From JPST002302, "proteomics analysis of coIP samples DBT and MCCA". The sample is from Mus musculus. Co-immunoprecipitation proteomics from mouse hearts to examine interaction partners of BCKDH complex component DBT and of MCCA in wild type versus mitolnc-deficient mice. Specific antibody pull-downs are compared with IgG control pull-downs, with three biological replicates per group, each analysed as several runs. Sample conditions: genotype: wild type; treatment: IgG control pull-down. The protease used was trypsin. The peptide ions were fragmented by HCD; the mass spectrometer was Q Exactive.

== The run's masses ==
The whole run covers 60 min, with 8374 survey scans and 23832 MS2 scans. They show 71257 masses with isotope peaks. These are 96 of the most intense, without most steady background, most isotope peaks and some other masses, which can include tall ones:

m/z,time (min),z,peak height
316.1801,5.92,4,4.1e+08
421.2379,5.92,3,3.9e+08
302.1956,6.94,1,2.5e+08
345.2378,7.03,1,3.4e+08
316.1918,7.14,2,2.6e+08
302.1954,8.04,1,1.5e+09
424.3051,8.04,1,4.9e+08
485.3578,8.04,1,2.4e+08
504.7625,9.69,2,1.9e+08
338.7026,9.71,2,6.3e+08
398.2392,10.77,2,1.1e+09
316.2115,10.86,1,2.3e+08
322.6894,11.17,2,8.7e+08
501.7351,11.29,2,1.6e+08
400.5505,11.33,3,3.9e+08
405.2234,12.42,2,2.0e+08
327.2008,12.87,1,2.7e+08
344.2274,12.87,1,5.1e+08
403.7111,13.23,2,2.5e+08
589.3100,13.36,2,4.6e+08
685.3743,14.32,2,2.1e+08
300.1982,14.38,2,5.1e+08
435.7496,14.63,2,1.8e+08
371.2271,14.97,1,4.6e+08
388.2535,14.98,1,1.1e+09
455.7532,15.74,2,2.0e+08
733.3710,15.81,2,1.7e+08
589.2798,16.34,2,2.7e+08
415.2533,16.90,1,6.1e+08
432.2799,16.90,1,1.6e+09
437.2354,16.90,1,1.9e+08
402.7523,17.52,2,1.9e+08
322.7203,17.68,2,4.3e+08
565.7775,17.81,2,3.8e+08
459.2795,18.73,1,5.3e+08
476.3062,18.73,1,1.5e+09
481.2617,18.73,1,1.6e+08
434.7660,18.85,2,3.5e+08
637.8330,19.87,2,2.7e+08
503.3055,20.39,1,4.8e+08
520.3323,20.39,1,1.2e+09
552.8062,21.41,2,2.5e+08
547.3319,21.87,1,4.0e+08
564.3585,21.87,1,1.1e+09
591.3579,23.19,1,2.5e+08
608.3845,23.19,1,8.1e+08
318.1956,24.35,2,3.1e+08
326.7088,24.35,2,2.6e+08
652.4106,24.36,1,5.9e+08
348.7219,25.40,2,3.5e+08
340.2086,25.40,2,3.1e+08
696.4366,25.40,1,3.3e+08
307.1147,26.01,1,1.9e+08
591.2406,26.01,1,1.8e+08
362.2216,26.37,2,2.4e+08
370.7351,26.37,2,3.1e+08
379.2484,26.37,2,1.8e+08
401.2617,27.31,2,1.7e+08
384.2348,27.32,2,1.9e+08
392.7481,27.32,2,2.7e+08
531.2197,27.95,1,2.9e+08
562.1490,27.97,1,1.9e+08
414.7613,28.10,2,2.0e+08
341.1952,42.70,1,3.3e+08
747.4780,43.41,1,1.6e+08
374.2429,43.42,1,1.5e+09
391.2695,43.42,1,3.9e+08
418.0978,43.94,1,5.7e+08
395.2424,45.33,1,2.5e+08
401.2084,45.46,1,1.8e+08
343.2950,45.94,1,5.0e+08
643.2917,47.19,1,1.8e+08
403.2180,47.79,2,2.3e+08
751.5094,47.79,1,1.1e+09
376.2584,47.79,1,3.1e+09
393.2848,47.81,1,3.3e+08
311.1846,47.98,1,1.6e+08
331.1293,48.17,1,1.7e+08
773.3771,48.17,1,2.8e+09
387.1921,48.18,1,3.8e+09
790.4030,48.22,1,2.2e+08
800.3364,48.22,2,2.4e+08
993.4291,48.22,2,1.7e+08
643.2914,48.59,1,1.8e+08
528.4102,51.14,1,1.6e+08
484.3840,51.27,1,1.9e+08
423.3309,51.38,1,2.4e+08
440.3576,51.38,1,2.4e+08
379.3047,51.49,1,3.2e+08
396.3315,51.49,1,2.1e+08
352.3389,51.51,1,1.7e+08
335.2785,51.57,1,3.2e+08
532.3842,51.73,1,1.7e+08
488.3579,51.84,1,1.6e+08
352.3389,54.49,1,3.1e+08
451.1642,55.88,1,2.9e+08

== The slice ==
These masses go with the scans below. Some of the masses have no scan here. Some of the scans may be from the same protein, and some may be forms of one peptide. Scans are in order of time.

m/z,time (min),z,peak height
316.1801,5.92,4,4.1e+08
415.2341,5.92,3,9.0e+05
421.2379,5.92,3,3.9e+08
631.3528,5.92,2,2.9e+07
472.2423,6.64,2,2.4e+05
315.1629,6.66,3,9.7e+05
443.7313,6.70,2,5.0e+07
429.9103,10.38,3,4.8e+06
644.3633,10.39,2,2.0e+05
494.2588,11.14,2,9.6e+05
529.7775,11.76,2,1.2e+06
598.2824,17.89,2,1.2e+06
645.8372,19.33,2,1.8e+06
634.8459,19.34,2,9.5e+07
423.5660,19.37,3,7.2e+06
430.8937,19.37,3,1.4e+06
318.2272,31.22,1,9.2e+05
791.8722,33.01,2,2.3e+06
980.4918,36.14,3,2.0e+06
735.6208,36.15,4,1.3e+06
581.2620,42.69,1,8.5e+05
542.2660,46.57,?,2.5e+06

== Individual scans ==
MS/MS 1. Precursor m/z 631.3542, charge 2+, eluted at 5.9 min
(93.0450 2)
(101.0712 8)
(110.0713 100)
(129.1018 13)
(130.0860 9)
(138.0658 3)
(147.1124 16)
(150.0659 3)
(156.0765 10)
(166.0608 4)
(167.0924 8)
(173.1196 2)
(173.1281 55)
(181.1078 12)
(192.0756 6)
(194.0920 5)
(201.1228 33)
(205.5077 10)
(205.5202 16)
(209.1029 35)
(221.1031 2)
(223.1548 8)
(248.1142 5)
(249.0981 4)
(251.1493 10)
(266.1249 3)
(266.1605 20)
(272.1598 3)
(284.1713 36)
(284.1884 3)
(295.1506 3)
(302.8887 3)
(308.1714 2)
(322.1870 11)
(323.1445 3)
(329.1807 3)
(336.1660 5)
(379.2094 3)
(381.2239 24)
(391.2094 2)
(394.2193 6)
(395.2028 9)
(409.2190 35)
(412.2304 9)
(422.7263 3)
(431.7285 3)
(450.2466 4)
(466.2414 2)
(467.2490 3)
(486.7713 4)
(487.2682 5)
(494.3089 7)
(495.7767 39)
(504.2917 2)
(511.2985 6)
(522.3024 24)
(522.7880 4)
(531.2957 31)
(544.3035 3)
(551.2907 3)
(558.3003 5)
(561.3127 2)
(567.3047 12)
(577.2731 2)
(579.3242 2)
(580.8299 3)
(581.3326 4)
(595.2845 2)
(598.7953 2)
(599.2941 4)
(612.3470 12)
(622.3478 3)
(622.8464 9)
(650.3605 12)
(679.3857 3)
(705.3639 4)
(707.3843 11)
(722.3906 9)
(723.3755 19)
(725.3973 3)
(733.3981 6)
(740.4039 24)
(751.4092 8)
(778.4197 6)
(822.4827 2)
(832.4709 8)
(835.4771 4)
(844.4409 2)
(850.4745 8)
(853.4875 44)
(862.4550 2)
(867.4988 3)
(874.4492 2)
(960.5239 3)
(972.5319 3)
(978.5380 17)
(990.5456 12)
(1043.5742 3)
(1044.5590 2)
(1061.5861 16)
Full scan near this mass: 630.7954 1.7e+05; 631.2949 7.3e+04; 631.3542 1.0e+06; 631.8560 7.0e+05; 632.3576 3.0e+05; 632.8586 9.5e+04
Top hit: TVAHIQTVQHK
How sure: 99%
Explained peaks:
* 147.1124 = y1
* 284.1713 = y2
* 412.2304 = y3
* 511.2985 = y4
* 612.3470 = y5
* 740.4039 = y6
* 853.4875 = y7
* 990.5456 = y8
* 495.7767 = y8(2+)
* 1061.5861 = y9
* 531.2957 = y9(2+)
* 580.8299 = y10(2+)
* 201.1228 = b2
* 272.1598 = b3
* 409.2190 = b4
* 522.3024 = b5
* 650.3605 = b6
* 751.4092 = b7
* 850.4745 = b8
* 978.5380 = b9
* 558.3003 = b10(2+)
* 129.1018 = y1-18
* 130.0860 = y1-17
* 266.1605 = y2-18
* 394.2193 = y3-18
* 395.2028 = y3-17
* 722.3906 = y6-18
* 723.3755 = y6-17
* 835.4771 = y7-18
* 972.5319 = y8-18
* 486.7713 = y8-18(2+)
* 487.2682 = y8-17(2+)
* 1043.5742 = y9-18
* 1044.5590 = y9-17
* 391.2094 = b4-18
* 504.2917 = b5-18
* 733.3981 = b7-18
* 832.4709 = b8-18
* 960.5239 = b9-18
* 173.1281 = a2
* 381.2239 = a4
* 494.3089 = a5
* 822.4827 = a8
* 622.3478 = precursor-18(2+)
* 622.8464 = precursor-17(2+)
* 181.1078 = AH-28 internal
* 209.1029 = AH internal
* 223.1548 = HI-28 internal
* 251.1493 = HI internal
* 266.1249 = QH internal
* 308.1714 = VAH internal
* 322.1870 = AHI internal
* 329.1807 = QTV internal
* 379.2094 = HIQ internal
* 450.2466 = AHIQ internal
* 466.2414 = TVQH internal
* 101.0712 = Imm-Q
* 110.0713 = Imm-H
* 581.3326 = y10(2+) M+1

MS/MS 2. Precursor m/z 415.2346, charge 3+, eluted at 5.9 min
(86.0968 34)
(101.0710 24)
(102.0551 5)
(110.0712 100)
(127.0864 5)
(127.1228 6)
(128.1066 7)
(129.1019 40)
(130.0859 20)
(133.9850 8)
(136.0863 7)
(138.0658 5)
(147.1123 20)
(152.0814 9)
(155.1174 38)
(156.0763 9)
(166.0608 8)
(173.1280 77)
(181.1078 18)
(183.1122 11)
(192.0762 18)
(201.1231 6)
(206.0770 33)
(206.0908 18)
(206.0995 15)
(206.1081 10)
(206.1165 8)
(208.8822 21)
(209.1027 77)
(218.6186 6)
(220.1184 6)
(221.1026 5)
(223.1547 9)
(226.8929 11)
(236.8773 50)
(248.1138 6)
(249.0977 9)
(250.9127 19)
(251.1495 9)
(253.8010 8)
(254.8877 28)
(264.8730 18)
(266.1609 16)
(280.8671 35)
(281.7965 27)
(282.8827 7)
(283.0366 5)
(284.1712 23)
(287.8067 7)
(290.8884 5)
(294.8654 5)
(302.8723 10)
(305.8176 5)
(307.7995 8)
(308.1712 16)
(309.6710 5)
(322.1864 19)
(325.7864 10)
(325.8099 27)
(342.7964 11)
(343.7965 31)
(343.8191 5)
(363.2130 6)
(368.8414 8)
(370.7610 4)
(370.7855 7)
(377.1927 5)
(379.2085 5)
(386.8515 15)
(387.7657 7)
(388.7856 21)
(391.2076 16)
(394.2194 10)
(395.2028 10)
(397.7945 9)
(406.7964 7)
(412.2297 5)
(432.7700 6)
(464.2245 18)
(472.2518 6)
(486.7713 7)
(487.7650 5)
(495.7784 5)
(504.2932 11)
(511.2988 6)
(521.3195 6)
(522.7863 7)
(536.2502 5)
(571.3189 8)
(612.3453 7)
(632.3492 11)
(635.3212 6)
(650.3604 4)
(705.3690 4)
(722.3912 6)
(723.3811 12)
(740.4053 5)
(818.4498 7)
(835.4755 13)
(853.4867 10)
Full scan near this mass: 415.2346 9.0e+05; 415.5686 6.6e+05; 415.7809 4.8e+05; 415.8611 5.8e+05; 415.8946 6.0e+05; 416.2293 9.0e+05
Compared with scan 1, the neutral mass is about 18.01 Da lighter. The peaks in common include scan 1's y1, y2, y3, y4, y5, y6, y7 and y8(2+). Shifted by that mass: that scan's b2 to 183.1122, b4 to 391.2076, b5 to 504.2932, b6 to 632.3492.
Top hit: T(-18.01)VAHIQTVQHK
How sure: 55%
Explained peaks:
* 147.1123 = y1
* 284.1712 = y2
* 412.2297 = y3
* 511.2988 = y4
* 612.3453 = y5
* 740.4053 = y6
* 853.4867 = y7
* 495.7784 = y8(2+)
* 183.1122 = b2
* 391.2076 = b4
* 504.2932 = b5
* 632.3492 = b6
* 129.1019 = y1-18
* 130.0859 = y1-17
* 266.1609 = y2-18
* 394.2194 = y3-18
* 395.2028 = y3-17
* 722.3912 = y6-18
* 723.3811 = y6-17
* 835.4755 = y7-18
* 486.7713 = y8-18(2+)
* 522.7863 = y9-17(2+)
* 472.2518 = b9-17(2+)
* 155.1174 = a2
* 363.2130 = a4
* 308.1712 = VAH internal
* 322.1864 = AHI internal
* 379.2085 = HIQ internal
* 86.0968 = Imm-L/I
* 101.0710 = Imm-Q
* 110.0712 = Imm-H

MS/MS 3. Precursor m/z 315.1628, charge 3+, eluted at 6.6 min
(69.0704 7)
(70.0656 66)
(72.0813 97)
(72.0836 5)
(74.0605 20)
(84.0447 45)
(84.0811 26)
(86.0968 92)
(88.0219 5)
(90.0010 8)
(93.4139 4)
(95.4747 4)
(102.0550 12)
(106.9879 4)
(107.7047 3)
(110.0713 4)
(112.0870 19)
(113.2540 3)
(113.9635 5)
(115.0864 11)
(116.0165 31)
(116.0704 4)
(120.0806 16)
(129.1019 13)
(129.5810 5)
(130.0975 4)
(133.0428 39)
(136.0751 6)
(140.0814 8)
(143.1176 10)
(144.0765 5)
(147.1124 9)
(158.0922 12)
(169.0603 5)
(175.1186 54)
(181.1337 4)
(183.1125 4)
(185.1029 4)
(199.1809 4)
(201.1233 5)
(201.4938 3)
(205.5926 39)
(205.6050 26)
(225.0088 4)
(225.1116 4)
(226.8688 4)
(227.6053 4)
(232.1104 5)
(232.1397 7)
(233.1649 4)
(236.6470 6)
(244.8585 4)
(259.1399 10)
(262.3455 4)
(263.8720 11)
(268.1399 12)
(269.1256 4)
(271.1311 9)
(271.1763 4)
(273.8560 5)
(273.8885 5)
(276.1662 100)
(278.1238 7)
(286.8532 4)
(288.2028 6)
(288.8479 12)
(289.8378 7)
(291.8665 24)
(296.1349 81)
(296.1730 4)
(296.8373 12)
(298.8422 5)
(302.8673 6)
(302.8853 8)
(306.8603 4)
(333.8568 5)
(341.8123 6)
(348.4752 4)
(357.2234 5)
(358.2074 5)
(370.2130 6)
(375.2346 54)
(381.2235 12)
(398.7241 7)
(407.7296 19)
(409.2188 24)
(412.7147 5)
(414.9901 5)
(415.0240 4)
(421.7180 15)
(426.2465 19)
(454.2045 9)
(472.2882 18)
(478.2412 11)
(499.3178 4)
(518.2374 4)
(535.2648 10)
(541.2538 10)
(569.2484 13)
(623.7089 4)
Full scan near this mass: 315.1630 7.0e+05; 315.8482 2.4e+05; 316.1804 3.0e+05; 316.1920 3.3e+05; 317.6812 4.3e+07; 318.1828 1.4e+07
Top hit: TH(+57.02)IC(+57.02)VTR
How sure: 90%
Explained peaks:
* 175.1186 = y1
* 276.1662 = y2
* 375.2346 = y3
* 535.2648 = y4
* 421.7180 = y6(2+)
* 296.1349 = b2
* 409.2188 = b3
* 569.2484 = b4
* 158.0922 = y1-17
* 259.1399 = y2-17
* 129.5810 = y2-18(2+)
* 357.2234 = y3-18
* 358.2074 = y3-17
* 518.2374 = y4-17
* 412.7147 = y6-18(2+)
* 278.1238 = b2-18
* 74.0605 = a1
* 381.2235 = a3
* 541.2538 = a4
* 183.1125 = VT-18 internal
* 201.1233 = VT internal
* 72.0813 = Imm-V
* 86.0968 = Imm-L/I
* 110.0713 = Imm-H
* 112.0870 = Imm-R-17
* 133.0428 = Imm-C(cam)

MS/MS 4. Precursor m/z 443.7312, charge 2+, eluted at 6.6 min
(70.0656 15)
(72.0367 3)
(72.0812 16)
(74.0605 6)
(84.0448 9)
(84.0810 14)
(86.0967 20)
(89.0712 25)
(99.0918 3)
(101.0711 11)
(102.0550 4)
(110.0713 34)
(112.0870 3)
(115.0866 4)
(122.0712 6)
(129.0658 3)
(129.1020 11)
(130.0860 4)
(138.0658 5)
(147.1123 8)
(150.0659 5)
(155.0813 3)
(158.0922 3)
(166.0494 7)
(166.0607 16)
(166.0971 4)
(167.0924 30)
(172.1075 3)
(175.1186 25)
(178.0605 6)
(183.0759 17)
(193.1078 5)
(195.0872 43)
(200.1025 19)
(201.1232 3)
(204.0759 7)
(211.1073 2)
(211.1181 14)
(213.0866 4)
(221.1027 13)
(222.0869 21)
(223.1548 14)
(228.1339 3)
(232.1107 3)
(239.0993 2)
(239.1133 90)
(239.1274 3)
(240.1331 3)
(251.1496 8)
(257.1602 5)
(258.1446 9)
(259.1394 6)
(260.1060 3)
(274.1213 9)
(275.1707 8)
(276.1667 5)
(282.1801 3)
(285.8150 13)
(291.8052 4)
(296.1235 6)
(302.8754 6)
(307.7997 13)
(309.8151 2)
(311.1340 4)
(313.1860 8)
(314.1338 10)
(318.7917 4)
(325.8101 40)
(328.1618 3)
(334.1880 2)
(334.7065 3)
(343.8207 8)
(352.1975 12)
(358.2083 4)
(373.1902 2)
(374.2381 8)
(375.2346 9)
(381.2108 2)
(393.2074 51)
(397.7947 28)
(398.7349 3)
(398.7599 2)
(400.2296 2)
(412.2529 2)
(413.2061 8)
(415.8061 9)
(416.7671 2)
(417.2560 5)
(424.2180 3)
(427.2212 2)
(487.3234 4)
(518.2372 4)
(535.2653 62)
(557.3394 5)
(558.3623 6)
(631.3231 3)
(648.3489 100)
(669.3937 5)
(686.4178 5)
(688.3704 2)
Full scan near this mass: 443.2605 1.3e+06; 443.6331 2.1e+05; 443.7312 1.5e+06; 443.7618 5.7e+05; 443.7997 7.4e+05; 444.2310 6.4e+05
Compared with scan 3, this peptide measures about 57.02 Da lighter. Recurring here: scan 3's y1, y2, y3 and y4. Shifted by that mass, divided by the ion's charge: scan 3's b2 to 239.1133, b3 to 352.1975, y6(2+) to 393.2074.
Top hit: THIC(+57.02)VTR
How sure: 99%
Explained peaks:
* 175.1186 = y1
* 276.1667 = y2
* 375.2346 = y3
* 535.2653 = y4
* 648.3489 = y5
* 393.2074 = y6(2+)
* 239.1133 = b2
* 352.1975 = b3
* 158.0922 = y1-17
* 259.1394 = y2-17
* 358.2083 = y3-17
* 518.2372 = y4-17
* 631.3231 = y5-17
* 221.1027 = b2-18
* 334.1880 = b3-18
* 74.0605 = a1
* 211.1181 = a2
* 201.1232 = VT internal
* 223.1548 = HI-28 internal
* 232.1107 = C(+57.02)V-28 internal
* 251.1496 = HI internal
* 260.1060 = C(+57.02)V internal
* 274.1213 = IC(+57.02) internal
* 373.1902 = IC(+57.02)V internal
* 72.0812 = Imm-V
* 86.0967 = Imm-L/I
* 110.0713 = Imm-H
* 112.0870 = Imm-R-17

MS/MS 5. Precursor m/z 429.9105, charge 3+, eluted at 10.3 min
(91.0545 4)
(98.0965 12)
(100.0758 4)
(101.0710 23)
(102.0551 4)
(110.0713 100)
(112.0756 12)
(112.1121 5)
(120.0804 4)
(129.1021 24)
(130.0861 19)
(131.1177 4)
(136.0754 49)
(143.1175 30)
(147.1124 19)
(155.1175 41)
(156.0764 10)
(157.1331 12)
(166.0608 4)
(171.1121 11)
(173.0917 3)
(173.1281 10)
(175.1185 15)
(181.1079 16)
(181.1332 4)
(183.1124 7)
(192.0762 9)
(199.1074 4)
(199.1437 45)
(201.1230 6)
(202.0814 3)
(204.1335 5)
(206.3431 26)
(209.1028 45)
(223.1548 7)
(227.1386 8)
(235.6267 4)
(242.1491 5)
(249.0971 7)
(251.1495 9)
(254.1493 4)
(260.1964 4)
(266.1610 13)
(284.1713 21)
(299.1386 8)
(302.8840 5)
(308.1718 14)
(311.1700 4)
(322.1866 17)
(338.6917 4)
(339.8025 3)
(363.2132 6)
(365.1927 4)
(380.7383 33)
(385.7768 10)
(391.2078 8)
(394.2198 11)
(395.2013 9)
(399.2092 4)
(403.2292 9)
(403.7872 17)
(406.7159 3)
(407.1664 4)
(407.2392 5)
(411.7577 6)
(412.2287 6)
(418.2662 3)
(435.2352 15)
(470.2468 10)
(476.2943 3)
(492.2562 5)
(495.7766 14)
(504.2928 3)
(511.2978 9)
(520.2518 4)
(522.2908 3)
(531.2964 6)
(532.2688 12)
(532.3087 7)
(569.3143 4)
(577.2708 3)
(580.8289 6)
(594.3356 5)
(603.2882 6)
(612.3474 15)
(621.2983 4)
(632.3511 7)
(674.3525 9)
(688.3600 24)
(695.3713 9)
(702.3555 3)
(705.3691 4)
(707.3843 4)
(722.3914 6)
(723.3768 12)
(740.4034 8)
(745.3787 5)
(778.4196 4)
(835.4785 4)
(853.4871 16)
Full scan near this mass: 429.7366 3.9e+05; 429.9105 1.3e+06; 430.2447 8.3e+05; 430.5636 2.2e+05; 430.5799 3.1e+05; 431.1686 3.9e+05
Relative to scan 1, this peptide measures about 26.02 Da heavier. The peaks in common include that scan's y3, y4, y5, y6, y7, y8(2+), y9(2+) and y10(2+). Shifted by that mass: that scan's b2 to 227.1386, b4 to 435.2352.
Top hit: (+26.02)-TVAHIQTVQHK
How sure: 85%
Explained peaks:
* 147.1124 = y1
* 284.1713 = y2
* 412.2287 = y3
* 511.2978 = y4
* 612.3474 = y5
* 740.4034 = y6
* 853.4871 = y7
* 495.7766 = y8(2+)
* 531.2964 = y9(2+)
* 580.8289 = y10(2+)
* 227.1386 = b2
* 435.2352 = b4
* 338.6917 = b6(2+)
* 129.1021 = y1-18
* 130.0861 = y1-17
* 266.1610 = y2-18
* 394.2198 = y3-18
* 395.2013 = y3-17
* 594.3356 = y5-18
* 722.3914 = y6-18
* 723.3768 = y6-17
* 835.4785 = y7-18
* 522.2908 = y9-18(2+)
* 100.0758 = a1
* 199.1437 = a2
* 407.2392 = a4
* 308.1718 = VAH internal
* 322.1866 = AHI internal
* 365.1927 = VQH internal
* 101.0710 = Imm-Q
* 110.0713 = Imm-H

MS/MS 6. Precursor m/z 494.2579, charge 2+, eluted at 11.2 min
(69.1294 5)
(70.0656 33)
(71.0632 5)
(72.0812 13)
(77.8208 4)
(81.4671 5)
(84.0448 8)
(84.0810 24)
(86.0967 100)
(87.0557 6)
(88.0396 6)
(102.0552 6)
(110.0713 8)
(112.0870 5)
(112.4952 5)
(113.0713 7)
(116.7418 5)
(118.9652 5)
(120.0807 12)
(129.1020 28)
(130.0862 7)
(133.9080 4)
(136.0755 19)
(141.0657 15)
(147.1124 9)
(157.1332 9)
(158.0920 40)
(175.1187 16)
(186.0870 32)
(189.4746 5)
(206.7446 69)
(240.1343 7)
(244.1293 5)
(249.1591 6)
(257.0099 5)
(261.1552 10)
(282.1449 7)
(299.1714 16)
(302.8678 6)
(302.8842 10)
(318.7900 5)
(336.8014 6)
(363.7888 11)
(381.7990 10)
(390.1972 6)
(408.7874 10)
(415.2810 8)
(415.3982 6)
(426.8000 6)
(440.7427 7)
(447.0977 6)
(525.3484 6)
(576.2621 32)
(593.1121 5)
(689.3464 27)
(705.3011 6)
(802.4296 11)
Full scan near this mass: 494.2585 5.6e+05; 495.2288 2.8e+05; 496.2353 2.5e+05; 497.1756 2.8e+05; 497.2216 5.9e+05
Top hit: NALLGEENK
How sure: 99%
Explained peaks:
* 147.1124 = y1
* 261.1552 = y2
* 390.1972 = y3
* 576.2621 = y5
* 689.3464 = y6
* 802.4296 = y7
* 186.0870 = b2
* 299.1714 = b3
* 129.1020 = y1-18
* 130.0862 = y1-17
* 244.1293 = y2-17
* 282.1449 = b3-17
* 87.0557 = a1
* 158.0920 = a2
* 84.0448 = Imm-E-18
* 84.0810 = Imm-K-17
* 86.0967 = Imm-L/I
* 102.0552 = Imm-E

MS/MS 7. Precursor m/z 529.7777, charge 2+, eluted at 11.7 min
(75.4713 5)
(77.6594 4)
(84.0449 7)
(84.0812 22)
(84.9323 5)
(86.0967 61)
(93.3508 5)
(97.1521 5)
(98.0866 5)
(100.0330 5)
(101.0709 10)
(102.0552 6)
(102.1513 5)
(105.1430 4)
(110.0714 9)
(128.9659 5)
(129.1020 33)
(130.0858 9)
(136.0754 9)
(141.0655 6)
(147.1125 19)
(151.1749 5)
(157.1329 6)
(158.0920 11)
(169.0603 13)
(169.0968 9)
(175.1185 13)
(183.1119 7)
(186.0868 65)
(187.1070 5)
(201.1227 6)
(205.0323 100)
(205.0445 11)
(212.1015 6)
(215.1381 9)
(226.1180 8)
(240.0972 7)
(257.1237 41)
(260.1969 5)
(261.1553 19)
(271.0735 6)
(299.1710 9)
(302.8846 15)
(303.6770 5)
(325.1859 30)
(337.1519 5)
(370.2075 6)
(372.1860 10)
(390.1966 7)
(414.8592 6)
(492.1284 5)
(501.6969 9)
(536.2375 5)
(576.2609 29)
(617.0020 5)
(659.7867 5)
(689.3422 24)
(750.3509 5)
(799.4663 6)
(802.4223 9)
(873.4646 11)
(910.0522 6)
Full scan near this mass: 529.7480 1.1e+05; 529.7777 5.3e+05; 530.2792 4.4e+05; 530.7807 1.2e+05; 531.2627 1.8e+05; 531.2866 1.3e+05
Against scan 6, the neutral mass is about 71.04 Da heavier. Recurring here: that scan's y1, y2, y3, y5, y6 and y7. Shifted by that mass: that scan's b2 to 257.1237 (b3 here), b3 to 370.2075 (b4 here).
Top hit: ANALLGEENK
How sure: 99%
Explained peaks:
* 147.1125 = y1
* 261.1553 = y2
* 390.1966 = y3
* 576.2609 = y5
* 689.3422 = y6
* 802.4223 = y7
* 873.4646 = y8
* 186.0868 = b2
* 257.1237 = b3
* 370.2075 = b4
* 129.1020 = y1-18
* 130.0858 = y1-17
* 372.1860 = y3-18
* 169.0603 = b2-17
* 240.0972 = b3-17
* 158.0920 = a2
* 299.1710 = NAL internal
* 84.0449 = Imm-E-18
* 84.0812 = Imm-K-17
* 86.0967 = Imm-L/I
* 102.0552 = Imm-E

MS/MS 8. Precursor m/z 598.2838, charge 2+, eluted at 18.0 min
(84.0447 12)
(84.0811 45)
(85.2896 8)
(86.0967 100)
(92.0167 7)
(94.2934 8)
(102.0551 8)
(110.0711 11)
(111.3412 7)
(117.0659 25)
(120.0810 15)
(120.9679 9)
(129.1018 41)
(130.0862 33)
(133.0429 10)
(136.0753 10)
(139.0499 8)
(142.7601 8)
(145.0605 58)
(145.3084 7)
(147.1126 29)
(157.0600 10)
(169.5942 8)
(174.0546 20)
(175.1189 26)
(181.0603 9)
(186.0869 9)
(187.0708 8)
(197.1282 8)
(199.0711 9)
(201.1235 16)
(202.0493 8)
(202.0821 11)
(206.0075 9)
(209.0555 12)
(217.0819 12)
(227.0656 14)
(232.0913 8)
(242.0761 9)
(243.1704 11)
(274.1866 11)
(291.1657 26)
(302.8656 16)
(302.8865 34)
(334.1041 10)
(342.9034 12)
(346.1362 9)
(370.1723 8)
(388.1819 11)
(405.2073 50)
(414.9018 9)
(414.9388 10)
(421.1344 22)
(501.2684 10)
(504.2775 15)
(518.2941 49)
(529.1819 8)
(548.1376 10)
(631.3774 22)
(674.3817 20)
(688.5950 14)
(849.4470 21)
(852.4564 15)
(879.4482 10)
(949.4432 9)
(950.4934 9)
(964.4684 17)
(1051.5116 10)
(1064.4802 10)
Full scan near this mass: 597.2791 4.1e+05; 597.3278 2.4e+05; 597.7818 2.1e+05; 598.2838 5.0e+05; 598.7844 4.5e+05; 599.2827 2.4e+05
Top hit: SGSDW(+31.99)ILNGSK
How sure: 90%
Explained peaks:
* 147.1126 = y1
* 291.1657 = y3
* 405.2073 = y4
* 518.2941 = y5
* 631.3774 = y6
* 849.4470 = y7
* 964.4684 = y8
* 1051.5116 = y9
* 145.0605 = b2
* 232.0913 = b3
* 129.1018 = y1-18
* 130.0862 = y1-17
* 388.1819 = y4-17
* 501.2684 = y5-17
* 117.0659 = a2
* 334.1041 = DW(+31.99) internal
* 421.1344 = SDW(+31.99) internal
* 84.0811 = Imm-K-17
* 86.0967 = Imm-L/I

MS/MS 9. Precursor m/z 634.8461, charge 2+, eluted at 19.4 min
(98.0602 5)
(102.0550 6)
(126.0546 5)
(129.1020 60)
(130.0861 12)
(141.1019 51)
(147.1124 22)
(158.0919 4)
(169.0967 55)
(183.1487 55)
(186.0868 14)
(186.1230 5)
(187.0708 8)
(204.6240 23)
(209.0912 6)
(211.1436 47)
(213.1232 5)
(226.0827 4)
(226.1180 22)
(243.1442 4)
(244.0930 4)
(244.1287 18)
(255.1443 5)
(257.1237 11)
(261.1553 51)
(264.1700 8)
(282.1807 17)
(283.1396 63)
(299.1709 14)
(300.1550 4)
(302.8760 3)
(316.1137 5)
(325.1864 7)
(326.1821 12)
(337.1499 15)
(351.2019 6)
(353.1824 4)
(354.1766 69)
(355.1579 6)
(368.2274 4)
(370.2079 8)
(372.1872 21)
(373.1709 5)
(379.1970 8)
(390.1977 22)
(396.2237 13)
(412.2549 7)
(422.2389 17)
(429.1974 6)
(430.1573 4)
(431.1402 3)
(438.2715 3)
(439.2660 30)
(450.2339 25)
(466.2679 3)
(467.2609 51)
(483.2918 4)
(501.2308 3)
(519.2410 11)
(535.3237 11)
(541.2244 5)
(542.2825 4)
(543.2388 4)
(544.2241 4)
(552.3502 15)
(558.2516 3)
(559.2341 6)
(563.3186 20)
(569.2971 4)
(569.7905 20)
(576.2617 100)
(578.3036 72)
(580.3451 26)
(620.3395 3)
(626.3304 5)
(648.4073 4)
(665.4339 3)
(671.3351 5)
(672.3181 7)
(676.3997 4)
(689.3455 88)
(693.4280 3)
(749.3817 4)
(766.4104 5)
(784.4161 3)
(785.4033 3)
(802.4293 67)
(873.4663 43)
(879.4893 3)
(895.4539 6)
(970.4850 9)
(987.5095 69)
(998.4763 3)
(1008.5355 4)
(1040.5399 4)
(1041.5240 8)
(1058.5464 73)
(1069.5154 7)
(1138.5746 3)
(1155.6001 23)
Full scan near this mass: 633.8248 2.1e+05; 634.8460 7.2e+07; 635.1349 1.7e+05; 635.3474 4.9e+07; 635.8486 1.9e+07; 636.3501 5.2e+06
Relative to scan 7, the neutral mass is about 210.14 Da heavier. Shared peaks include that scan's y1, y2, y3, y5, y6, y7 and y8. Moved by the same mass: scan 7's b2 to 396.2237 (b4 here), b3 to 467.2609 (b5 here), b4 to 580.3451 (b6 here).
Top hit: LPANALLGEENK
How sure: 99%
Explained peaks:
* 147.1124 = y1
* 261.1553 = y2
* 390.1977 = y3
* 519.2410 = y4
* 576.2617 = y5
* 689.3455 = y6
* 802.4293 = y7
* 873.4663 = y8
* 987.5095 = y9
* 1058.5464 = y10
* 1155.6001 = y11
* 578.3036 = y11(2+)
* 211.1436 = b2
* 282.1807 = b3
* 396.2237 = b4
* 467.2609 = b5
* 580.3451 = b6
* 693.4280 = b7
* 879.4893 = b9
* 1008.5355 = b10
* 129.1020 = y1-18
* 130.0861 = y1-17
* 243.1442 = y2-18
* 244.1287 = y2-17
* 372.1872 = y3-18
* 373.1709 = y3-17
* 501.2308 = y4-18
* 558.2516 = y5-18
* 559.2341 = y5-17
* 671.3351 = y6-18
* 672.3181 = y6-17
* 784.4161 = y7-18
* 785.4033 = y7-17
* 970.4850 = y9-17
* 1040.5399 = y10-18
* 1041.5240 = y10-17
* 1138.5746 = y11-17
* 569.2971 = y11-18(2+)
* 569.7905 = y11-17(2+)
* 264.1700 = b3-18
* 379.1970 = b4-17
* 450.2339 = b5-17
* 563.3186 = b6-17
* 676.3997 = b7-17
* 183.1487 = a2
* 368.2274 = a4
* 439.2660 = a5
* 552.3502 = a6
* 665.4339 = a7
* 626.3304 = precursor-17(2+)
* 141.1019 = PA-28 internal
* 158.0919 = AN-28 internal
* 169.0967 = PA internal
* 186.0868 = AN internal
* 187.0708 = GE internal
* 226.0827 = EN-18 internal
* 244.0930 = EN internal
* 257.1237 = ANA internal
* 283.1396 = PAN internal
* 299.1709 = NAL internal
* 300.1550 = LGE internal
* 316.1137 = GEE internal
* 354.1766 = PANA internal
* 370.2079 = ANAL internal
* 412.2549 = NALL internal
* 429.1974 = LGEE internal
* 430.1573 = GEEN internal
* 102.0550 = Imm-E

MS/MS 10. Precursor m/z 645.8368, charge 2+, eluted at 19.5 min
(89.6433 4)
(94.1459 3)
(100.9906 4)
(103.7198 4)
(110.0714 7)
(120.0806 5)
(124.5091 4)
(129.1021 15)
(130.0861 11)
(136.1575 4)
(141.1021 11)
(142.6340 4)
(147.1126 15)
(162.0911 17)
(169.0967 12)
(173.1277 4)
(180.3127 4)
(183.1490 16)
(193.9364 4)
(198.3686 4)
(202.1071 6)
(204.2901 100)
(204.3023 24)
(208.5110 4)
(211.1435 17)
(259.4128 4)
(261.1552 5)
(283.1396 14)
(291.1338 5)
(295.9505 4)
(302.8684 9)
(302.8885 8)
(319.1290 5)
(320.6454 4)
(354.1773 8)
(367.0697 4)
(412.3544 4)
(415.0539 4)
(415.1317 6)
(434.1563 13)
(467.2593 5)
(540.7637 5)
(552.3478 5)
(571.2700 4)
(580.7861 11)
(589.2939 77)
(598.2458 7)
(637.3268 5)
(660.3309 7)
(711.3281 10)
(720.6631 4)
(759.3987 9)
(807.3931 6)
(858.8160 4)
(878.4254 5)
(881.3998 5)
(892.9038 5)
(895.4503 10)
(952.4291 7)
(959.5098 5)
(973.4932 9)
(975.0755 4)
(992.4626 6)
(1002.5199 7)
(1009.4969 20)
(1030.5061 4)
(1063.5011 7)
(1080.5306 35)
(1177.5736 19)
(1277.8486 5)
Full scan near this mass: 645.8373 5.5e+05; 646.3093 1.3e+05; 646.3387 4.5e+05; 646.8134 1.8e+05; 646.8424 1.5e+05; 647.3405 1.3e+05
Relative to scan 9, this peptide measures about 21.98 Da heavier. Recurring here: that scan's b2, b5, y1 and y2. Shifted by that mass: scan 9's b10 to 1030.5061, y5 to 598.2458, y6 to 711.3281, y8 to 895.4503, y9 to 1009.4969.
Top hit: LPANALLGEENK plus a sodium ion in place of a proton (+21.982 Da), site not determined
How sure: 90%
Explained peaks:
* 147.1126 = y1
* 261.1552 = y2
* 598.2458 = y5
* 711.3281 = y6
* 895.4503 = y8
* 1009.4969 = y9
* 1080.5306 = y10
* 540.7637 = y10(2+)
* 1177.5736 = y11
* 589.2939 = y11(2+)
* 211.1435 = b2
* 467.2593 = b5
* 1030.5061 = b10
* 129.1021 = y1-18
* 130.0861 = y1-17
* 807.3931 = y7-17
* 878.4254 = y8-17
* 992.4626 = y9-17
* 1063.5011 = y10-17
* 580.7861 = y11-17(2+)
* 183.1490 = a2
* 1002.5199 = a10
* 637.3268 = precursor-17(2+)
* 141.1021 = PA-28 internal
* 169.0967 = PA internal
* 283.1396 = PAN internal
* 354.1773 = PANA internal

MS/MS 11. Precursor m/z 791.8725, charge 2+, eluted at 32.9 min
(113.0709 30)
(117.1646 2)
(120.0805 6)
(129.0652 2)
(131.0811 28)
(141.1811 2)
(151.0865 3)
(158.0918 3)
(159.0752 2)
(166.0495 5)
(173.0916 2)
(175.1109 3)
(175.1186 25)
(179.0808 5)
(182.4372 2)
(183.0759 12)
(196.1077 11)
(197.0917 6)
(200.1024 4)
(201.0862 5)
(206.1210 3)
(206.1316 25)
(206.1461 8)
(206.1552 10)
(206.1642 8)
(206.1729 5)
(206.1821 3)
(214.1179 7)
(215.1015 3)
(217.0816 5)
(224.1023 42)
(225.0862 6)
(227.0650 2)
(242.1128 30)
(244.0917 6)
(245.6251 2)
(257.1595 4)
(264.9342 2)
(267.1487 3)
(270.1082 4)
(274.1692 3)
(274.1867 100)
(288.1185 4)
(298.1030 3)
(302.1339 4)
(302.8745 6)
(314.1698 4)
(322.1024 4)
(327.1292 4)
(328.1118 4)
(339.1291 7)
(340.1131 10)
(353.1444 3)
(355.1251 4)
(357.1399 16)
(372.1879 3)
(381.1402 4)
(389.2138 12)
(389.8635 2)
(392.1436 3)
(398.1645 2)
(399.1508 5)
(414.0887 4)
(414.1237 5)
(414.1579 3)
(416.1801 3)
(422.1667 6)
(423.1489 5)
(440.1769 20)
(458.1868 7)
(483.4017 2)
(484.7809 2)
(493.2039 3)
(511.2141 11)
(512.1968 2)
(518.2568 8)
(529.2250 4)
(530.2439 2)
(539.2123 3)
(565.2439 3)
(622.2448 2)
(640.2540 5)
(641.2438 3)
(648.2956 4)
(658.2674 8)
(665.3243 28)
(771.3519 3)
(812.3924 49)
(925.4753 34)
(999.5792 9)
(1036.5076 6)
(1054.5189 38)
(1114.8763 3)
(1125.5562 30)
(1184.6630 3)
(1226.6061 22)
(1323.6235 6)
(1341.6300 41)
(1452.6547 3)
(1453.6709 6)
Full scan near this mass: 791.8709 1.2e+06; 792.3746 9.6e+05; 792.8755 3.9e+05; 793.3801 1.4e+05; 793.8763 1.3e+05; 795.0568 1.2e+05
Top hit: (+42.01)-AQDTAELFFEDVR
How sure: 50%
Explained peaks:
* 175.1186 = y1
* 274.1867 = y2
* 389.2138 = y3
* 518.2568 = y4
* 665.3243 = y5
* 812.3924 = y6
* 925.4753 = y7
* 1054.5189 = y8
* 1125.5562 = y9
* 1226.6061 = y10
* 1341.6300 = y11
* 242.1128 = b2
* 357.1399 = b3
* 458.1868 = b4
* 529.2250 = b5
* 658.2674 = b6
* 771.3519 = b7
* 158.0918 = y1-17
* 257.1595 = y2-17
* 372.1879 = y3-17
* 648.2956 = y5-17
* 1036.5076 = y8-18
* 1323.6235 = y11-18
* 1452.6547 = y12-17
* 224.1023 = b2-18
* 225.0862 = b2-17
* 339.1291 = b3-18
* 340.1131 = b3-17
* 440.1769 = b4-18
* 511.2141 = b5-18
* 512.1968 = b5-17
* 640.2540 = b6-18
* 641.2438 = b6-17
* 214.1179 = a2
* 173.0916 = TA internal
* 183.0759 = AE-18 internal
* 201.0862 = AE internal
* 215.1015 = DV internal
* 217.0816 = DT internal
* 244.0917 = QD internal
* 270.1082 = DTA-18 internal
* 288.1185 = DTA internal
* 302.1339 = TAE internal
* 314.1698 = AEL internal
* 392.1436 = FED internal
* 416.1801 = QDTA internal
* 539.2123 = FFED internal
* 120.0805 = Imm-F

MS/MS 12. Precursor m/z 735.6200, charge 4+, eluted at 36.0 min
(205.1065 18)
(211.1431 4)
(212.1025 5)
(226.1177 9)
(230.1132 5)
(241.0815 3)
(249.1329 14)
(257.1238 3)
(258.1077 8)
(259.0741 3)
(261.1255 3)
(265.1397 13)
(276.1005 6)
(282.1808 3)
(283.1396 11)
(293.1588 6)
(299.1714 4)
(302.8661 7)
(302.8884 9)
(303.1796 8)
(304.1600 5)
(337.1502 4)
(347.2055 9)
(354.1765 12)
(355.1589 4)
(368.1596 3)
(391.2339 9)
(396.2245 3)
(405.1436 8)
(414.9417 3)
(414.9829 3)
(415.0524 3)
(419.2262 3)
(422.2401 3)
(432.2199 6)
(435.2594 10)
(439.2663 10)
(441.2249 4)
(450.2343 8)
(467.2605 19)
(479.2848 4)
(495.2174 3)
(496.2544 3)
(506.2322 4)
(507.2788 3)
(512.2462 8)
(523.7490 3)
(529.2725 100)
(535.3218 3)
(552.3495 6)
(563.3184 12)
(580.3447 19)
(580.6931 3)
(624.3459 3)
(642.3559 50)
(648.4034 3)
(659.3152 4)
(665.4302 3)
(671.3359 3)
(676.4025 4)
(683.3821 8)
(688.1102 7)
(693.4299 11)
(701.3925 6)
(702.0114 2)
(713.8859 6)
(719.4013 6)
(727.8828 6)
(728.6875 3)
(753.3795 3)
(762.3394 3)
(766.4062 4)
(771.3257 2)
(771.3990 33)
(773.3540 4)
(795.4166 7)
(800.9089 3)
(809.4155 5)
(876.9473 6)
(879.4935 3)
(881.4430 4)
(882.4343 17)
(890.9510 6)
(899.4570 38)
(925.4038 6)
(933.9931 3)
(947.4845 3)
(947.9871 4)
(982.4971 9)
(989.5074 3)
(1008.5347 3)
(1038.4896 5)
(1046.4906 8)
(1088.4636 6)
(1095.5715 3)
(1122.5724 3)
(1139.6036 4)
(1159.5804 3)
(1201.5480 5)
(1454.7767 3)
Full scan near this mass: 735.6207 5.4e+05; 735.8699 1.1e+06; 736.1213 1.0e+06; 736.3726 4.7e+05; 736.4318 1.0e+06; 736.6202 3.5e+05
Compared with scan 9, the neutral mass is about 1670.77 Da heavier. Recurring here: that scan's b2, b3, b4, b5, b6, b7, b9 and b10.
Top hit: LPANALLGEENKGFYYLM(+15.99)QELPQER
How sure: 99%
Explained peaks:
* 304.1600 = y2
* 432.2199 = y3
* 529.2725 = y4
* 265.1397 = y4(2+)
* 642.3559 = y5
* 771.3990 = y6
* 899.4570 = y7
* 450.2343 = y7(2+)
* 1046.4906 = y8
* 523.7490 = y8(2+)
* 1159.5804 = y9
* 211.1431 = b2
* 282.1808 = b3
* 396.2245 = b4
* 467.2605 = b5
* 580.3447 = b6
* 693.4299 = b7
* 879.4935 = b9
* 1008.5347 = b10
* 1122.5724 = b11
* 727.8828 = b14(2+)
* 809.4155 = b15(2+)
* 890.9510 = b16(2+)
* 947.4845 = b17(2+)
* 512.2462 = y4-17
* 624.3459 = y5-18
* 881.4430 = y7-18
* 882.4343 = y7-17
* 441.2249 = y7-18(2+)
* 982.4971 = y8-64
* 1095.5715 = y9-64
* 563.3184 = b6-17
* 676.4025 = b7-17
* 800.9089 = b15-17(2+)
* 439.2663 = a5
* 552.3495 = a6
* 665.4302 = a7
* 226.1177 = PQ internal
* 230.1132 = QE-28 internal
* 257.1238 = ANA internal
* 258.1077 = QE internal
* 261.1255 = LM(+15.99) internal
* 276.1005 = M(+15.99)Q internal
* 283.1396 = PAN internal
* 299.1714 = NAL internal
* 337.1502 = PQE-18 internal
* 354.1765 = PANA internal
* 355.1589 = PQE internal
* 368.1596 = GFY internal
* 405.1436 = M(+15.99)QE internal
* 496.2544 = KGFY internal
* 947.9871 = b17(2+) M+1

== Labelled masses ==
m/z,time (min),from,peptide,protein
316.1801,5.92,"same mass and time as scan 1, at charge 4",TVAHIQTVQHK,Acadl
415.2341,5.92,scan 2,T(-18.01)VAHIQTVQHK (uncertain),"Acadl, if the peptide is right"
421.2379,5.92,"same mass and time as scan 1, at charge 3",TVAHIQTVQHK,Acadl
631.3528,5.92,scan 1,TVAHIQTVQHK,Acadl
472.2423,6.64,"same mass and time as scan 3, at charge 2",TH(+57.02)IC(+57.02)VTR,Acadl
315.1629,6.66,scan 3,TH(+57.02)IC(+57.02)VTR,Acadl
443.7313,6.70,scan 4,THIC(+57.02)VTR,Acadl
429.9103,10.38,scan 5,(+26.02)-TVAHIQTVQHK,Acadl
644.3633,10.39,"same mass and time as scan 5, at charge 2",(+26.02)-TVAHIQTVQHK,Acadl
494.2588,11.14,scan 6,NALLGEENK,Acadl
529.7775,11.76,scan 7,ANALLGEENK,Acadl
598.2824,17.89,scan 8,SGSDW(+31.99)ILNGSK,Acadl
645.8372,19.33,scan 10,"LPANALLGEENK plus a sodium ion in place of a proton (+21.982 Da), site not determined",Acadl
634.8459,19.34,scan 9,LPANALLGEENK,Acadl
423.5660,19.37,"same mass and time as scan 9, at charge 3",LPANALLGEENK,Acadl
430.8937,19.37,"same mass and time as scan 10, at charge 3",LPANALLGEENK with a sodium ion in place of a proton (+21.982 Da); the site is not settled,Acadl
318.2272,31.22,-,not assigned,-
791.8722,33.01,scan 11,(+42.01)-AQDTAELFFEDVR (only a guess),"Acadl, if the peptide is right"
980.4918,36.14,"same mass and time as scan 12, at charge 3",LPANALLGEENKGFYYLM(+15.99)QELPQER,Acadl
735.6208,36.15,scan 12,LPANALLGEENKGFYYLM(+15.99)QELPQER,Acadl
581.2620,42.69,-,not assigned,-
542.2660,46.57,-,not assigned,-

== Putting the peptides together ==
- Scans 1, 3, 4, 5, 6, 7, 8, 9, 10 and 12: 7 peptides of Long-chain specific acyl-CoA dehydrogenase, mitochondrial (Acadl, P51174). These scans cover residues 191-201, 268-292, 323-333 and 339-345 of its 430 residues. Scans 2 and 11 may belong here too.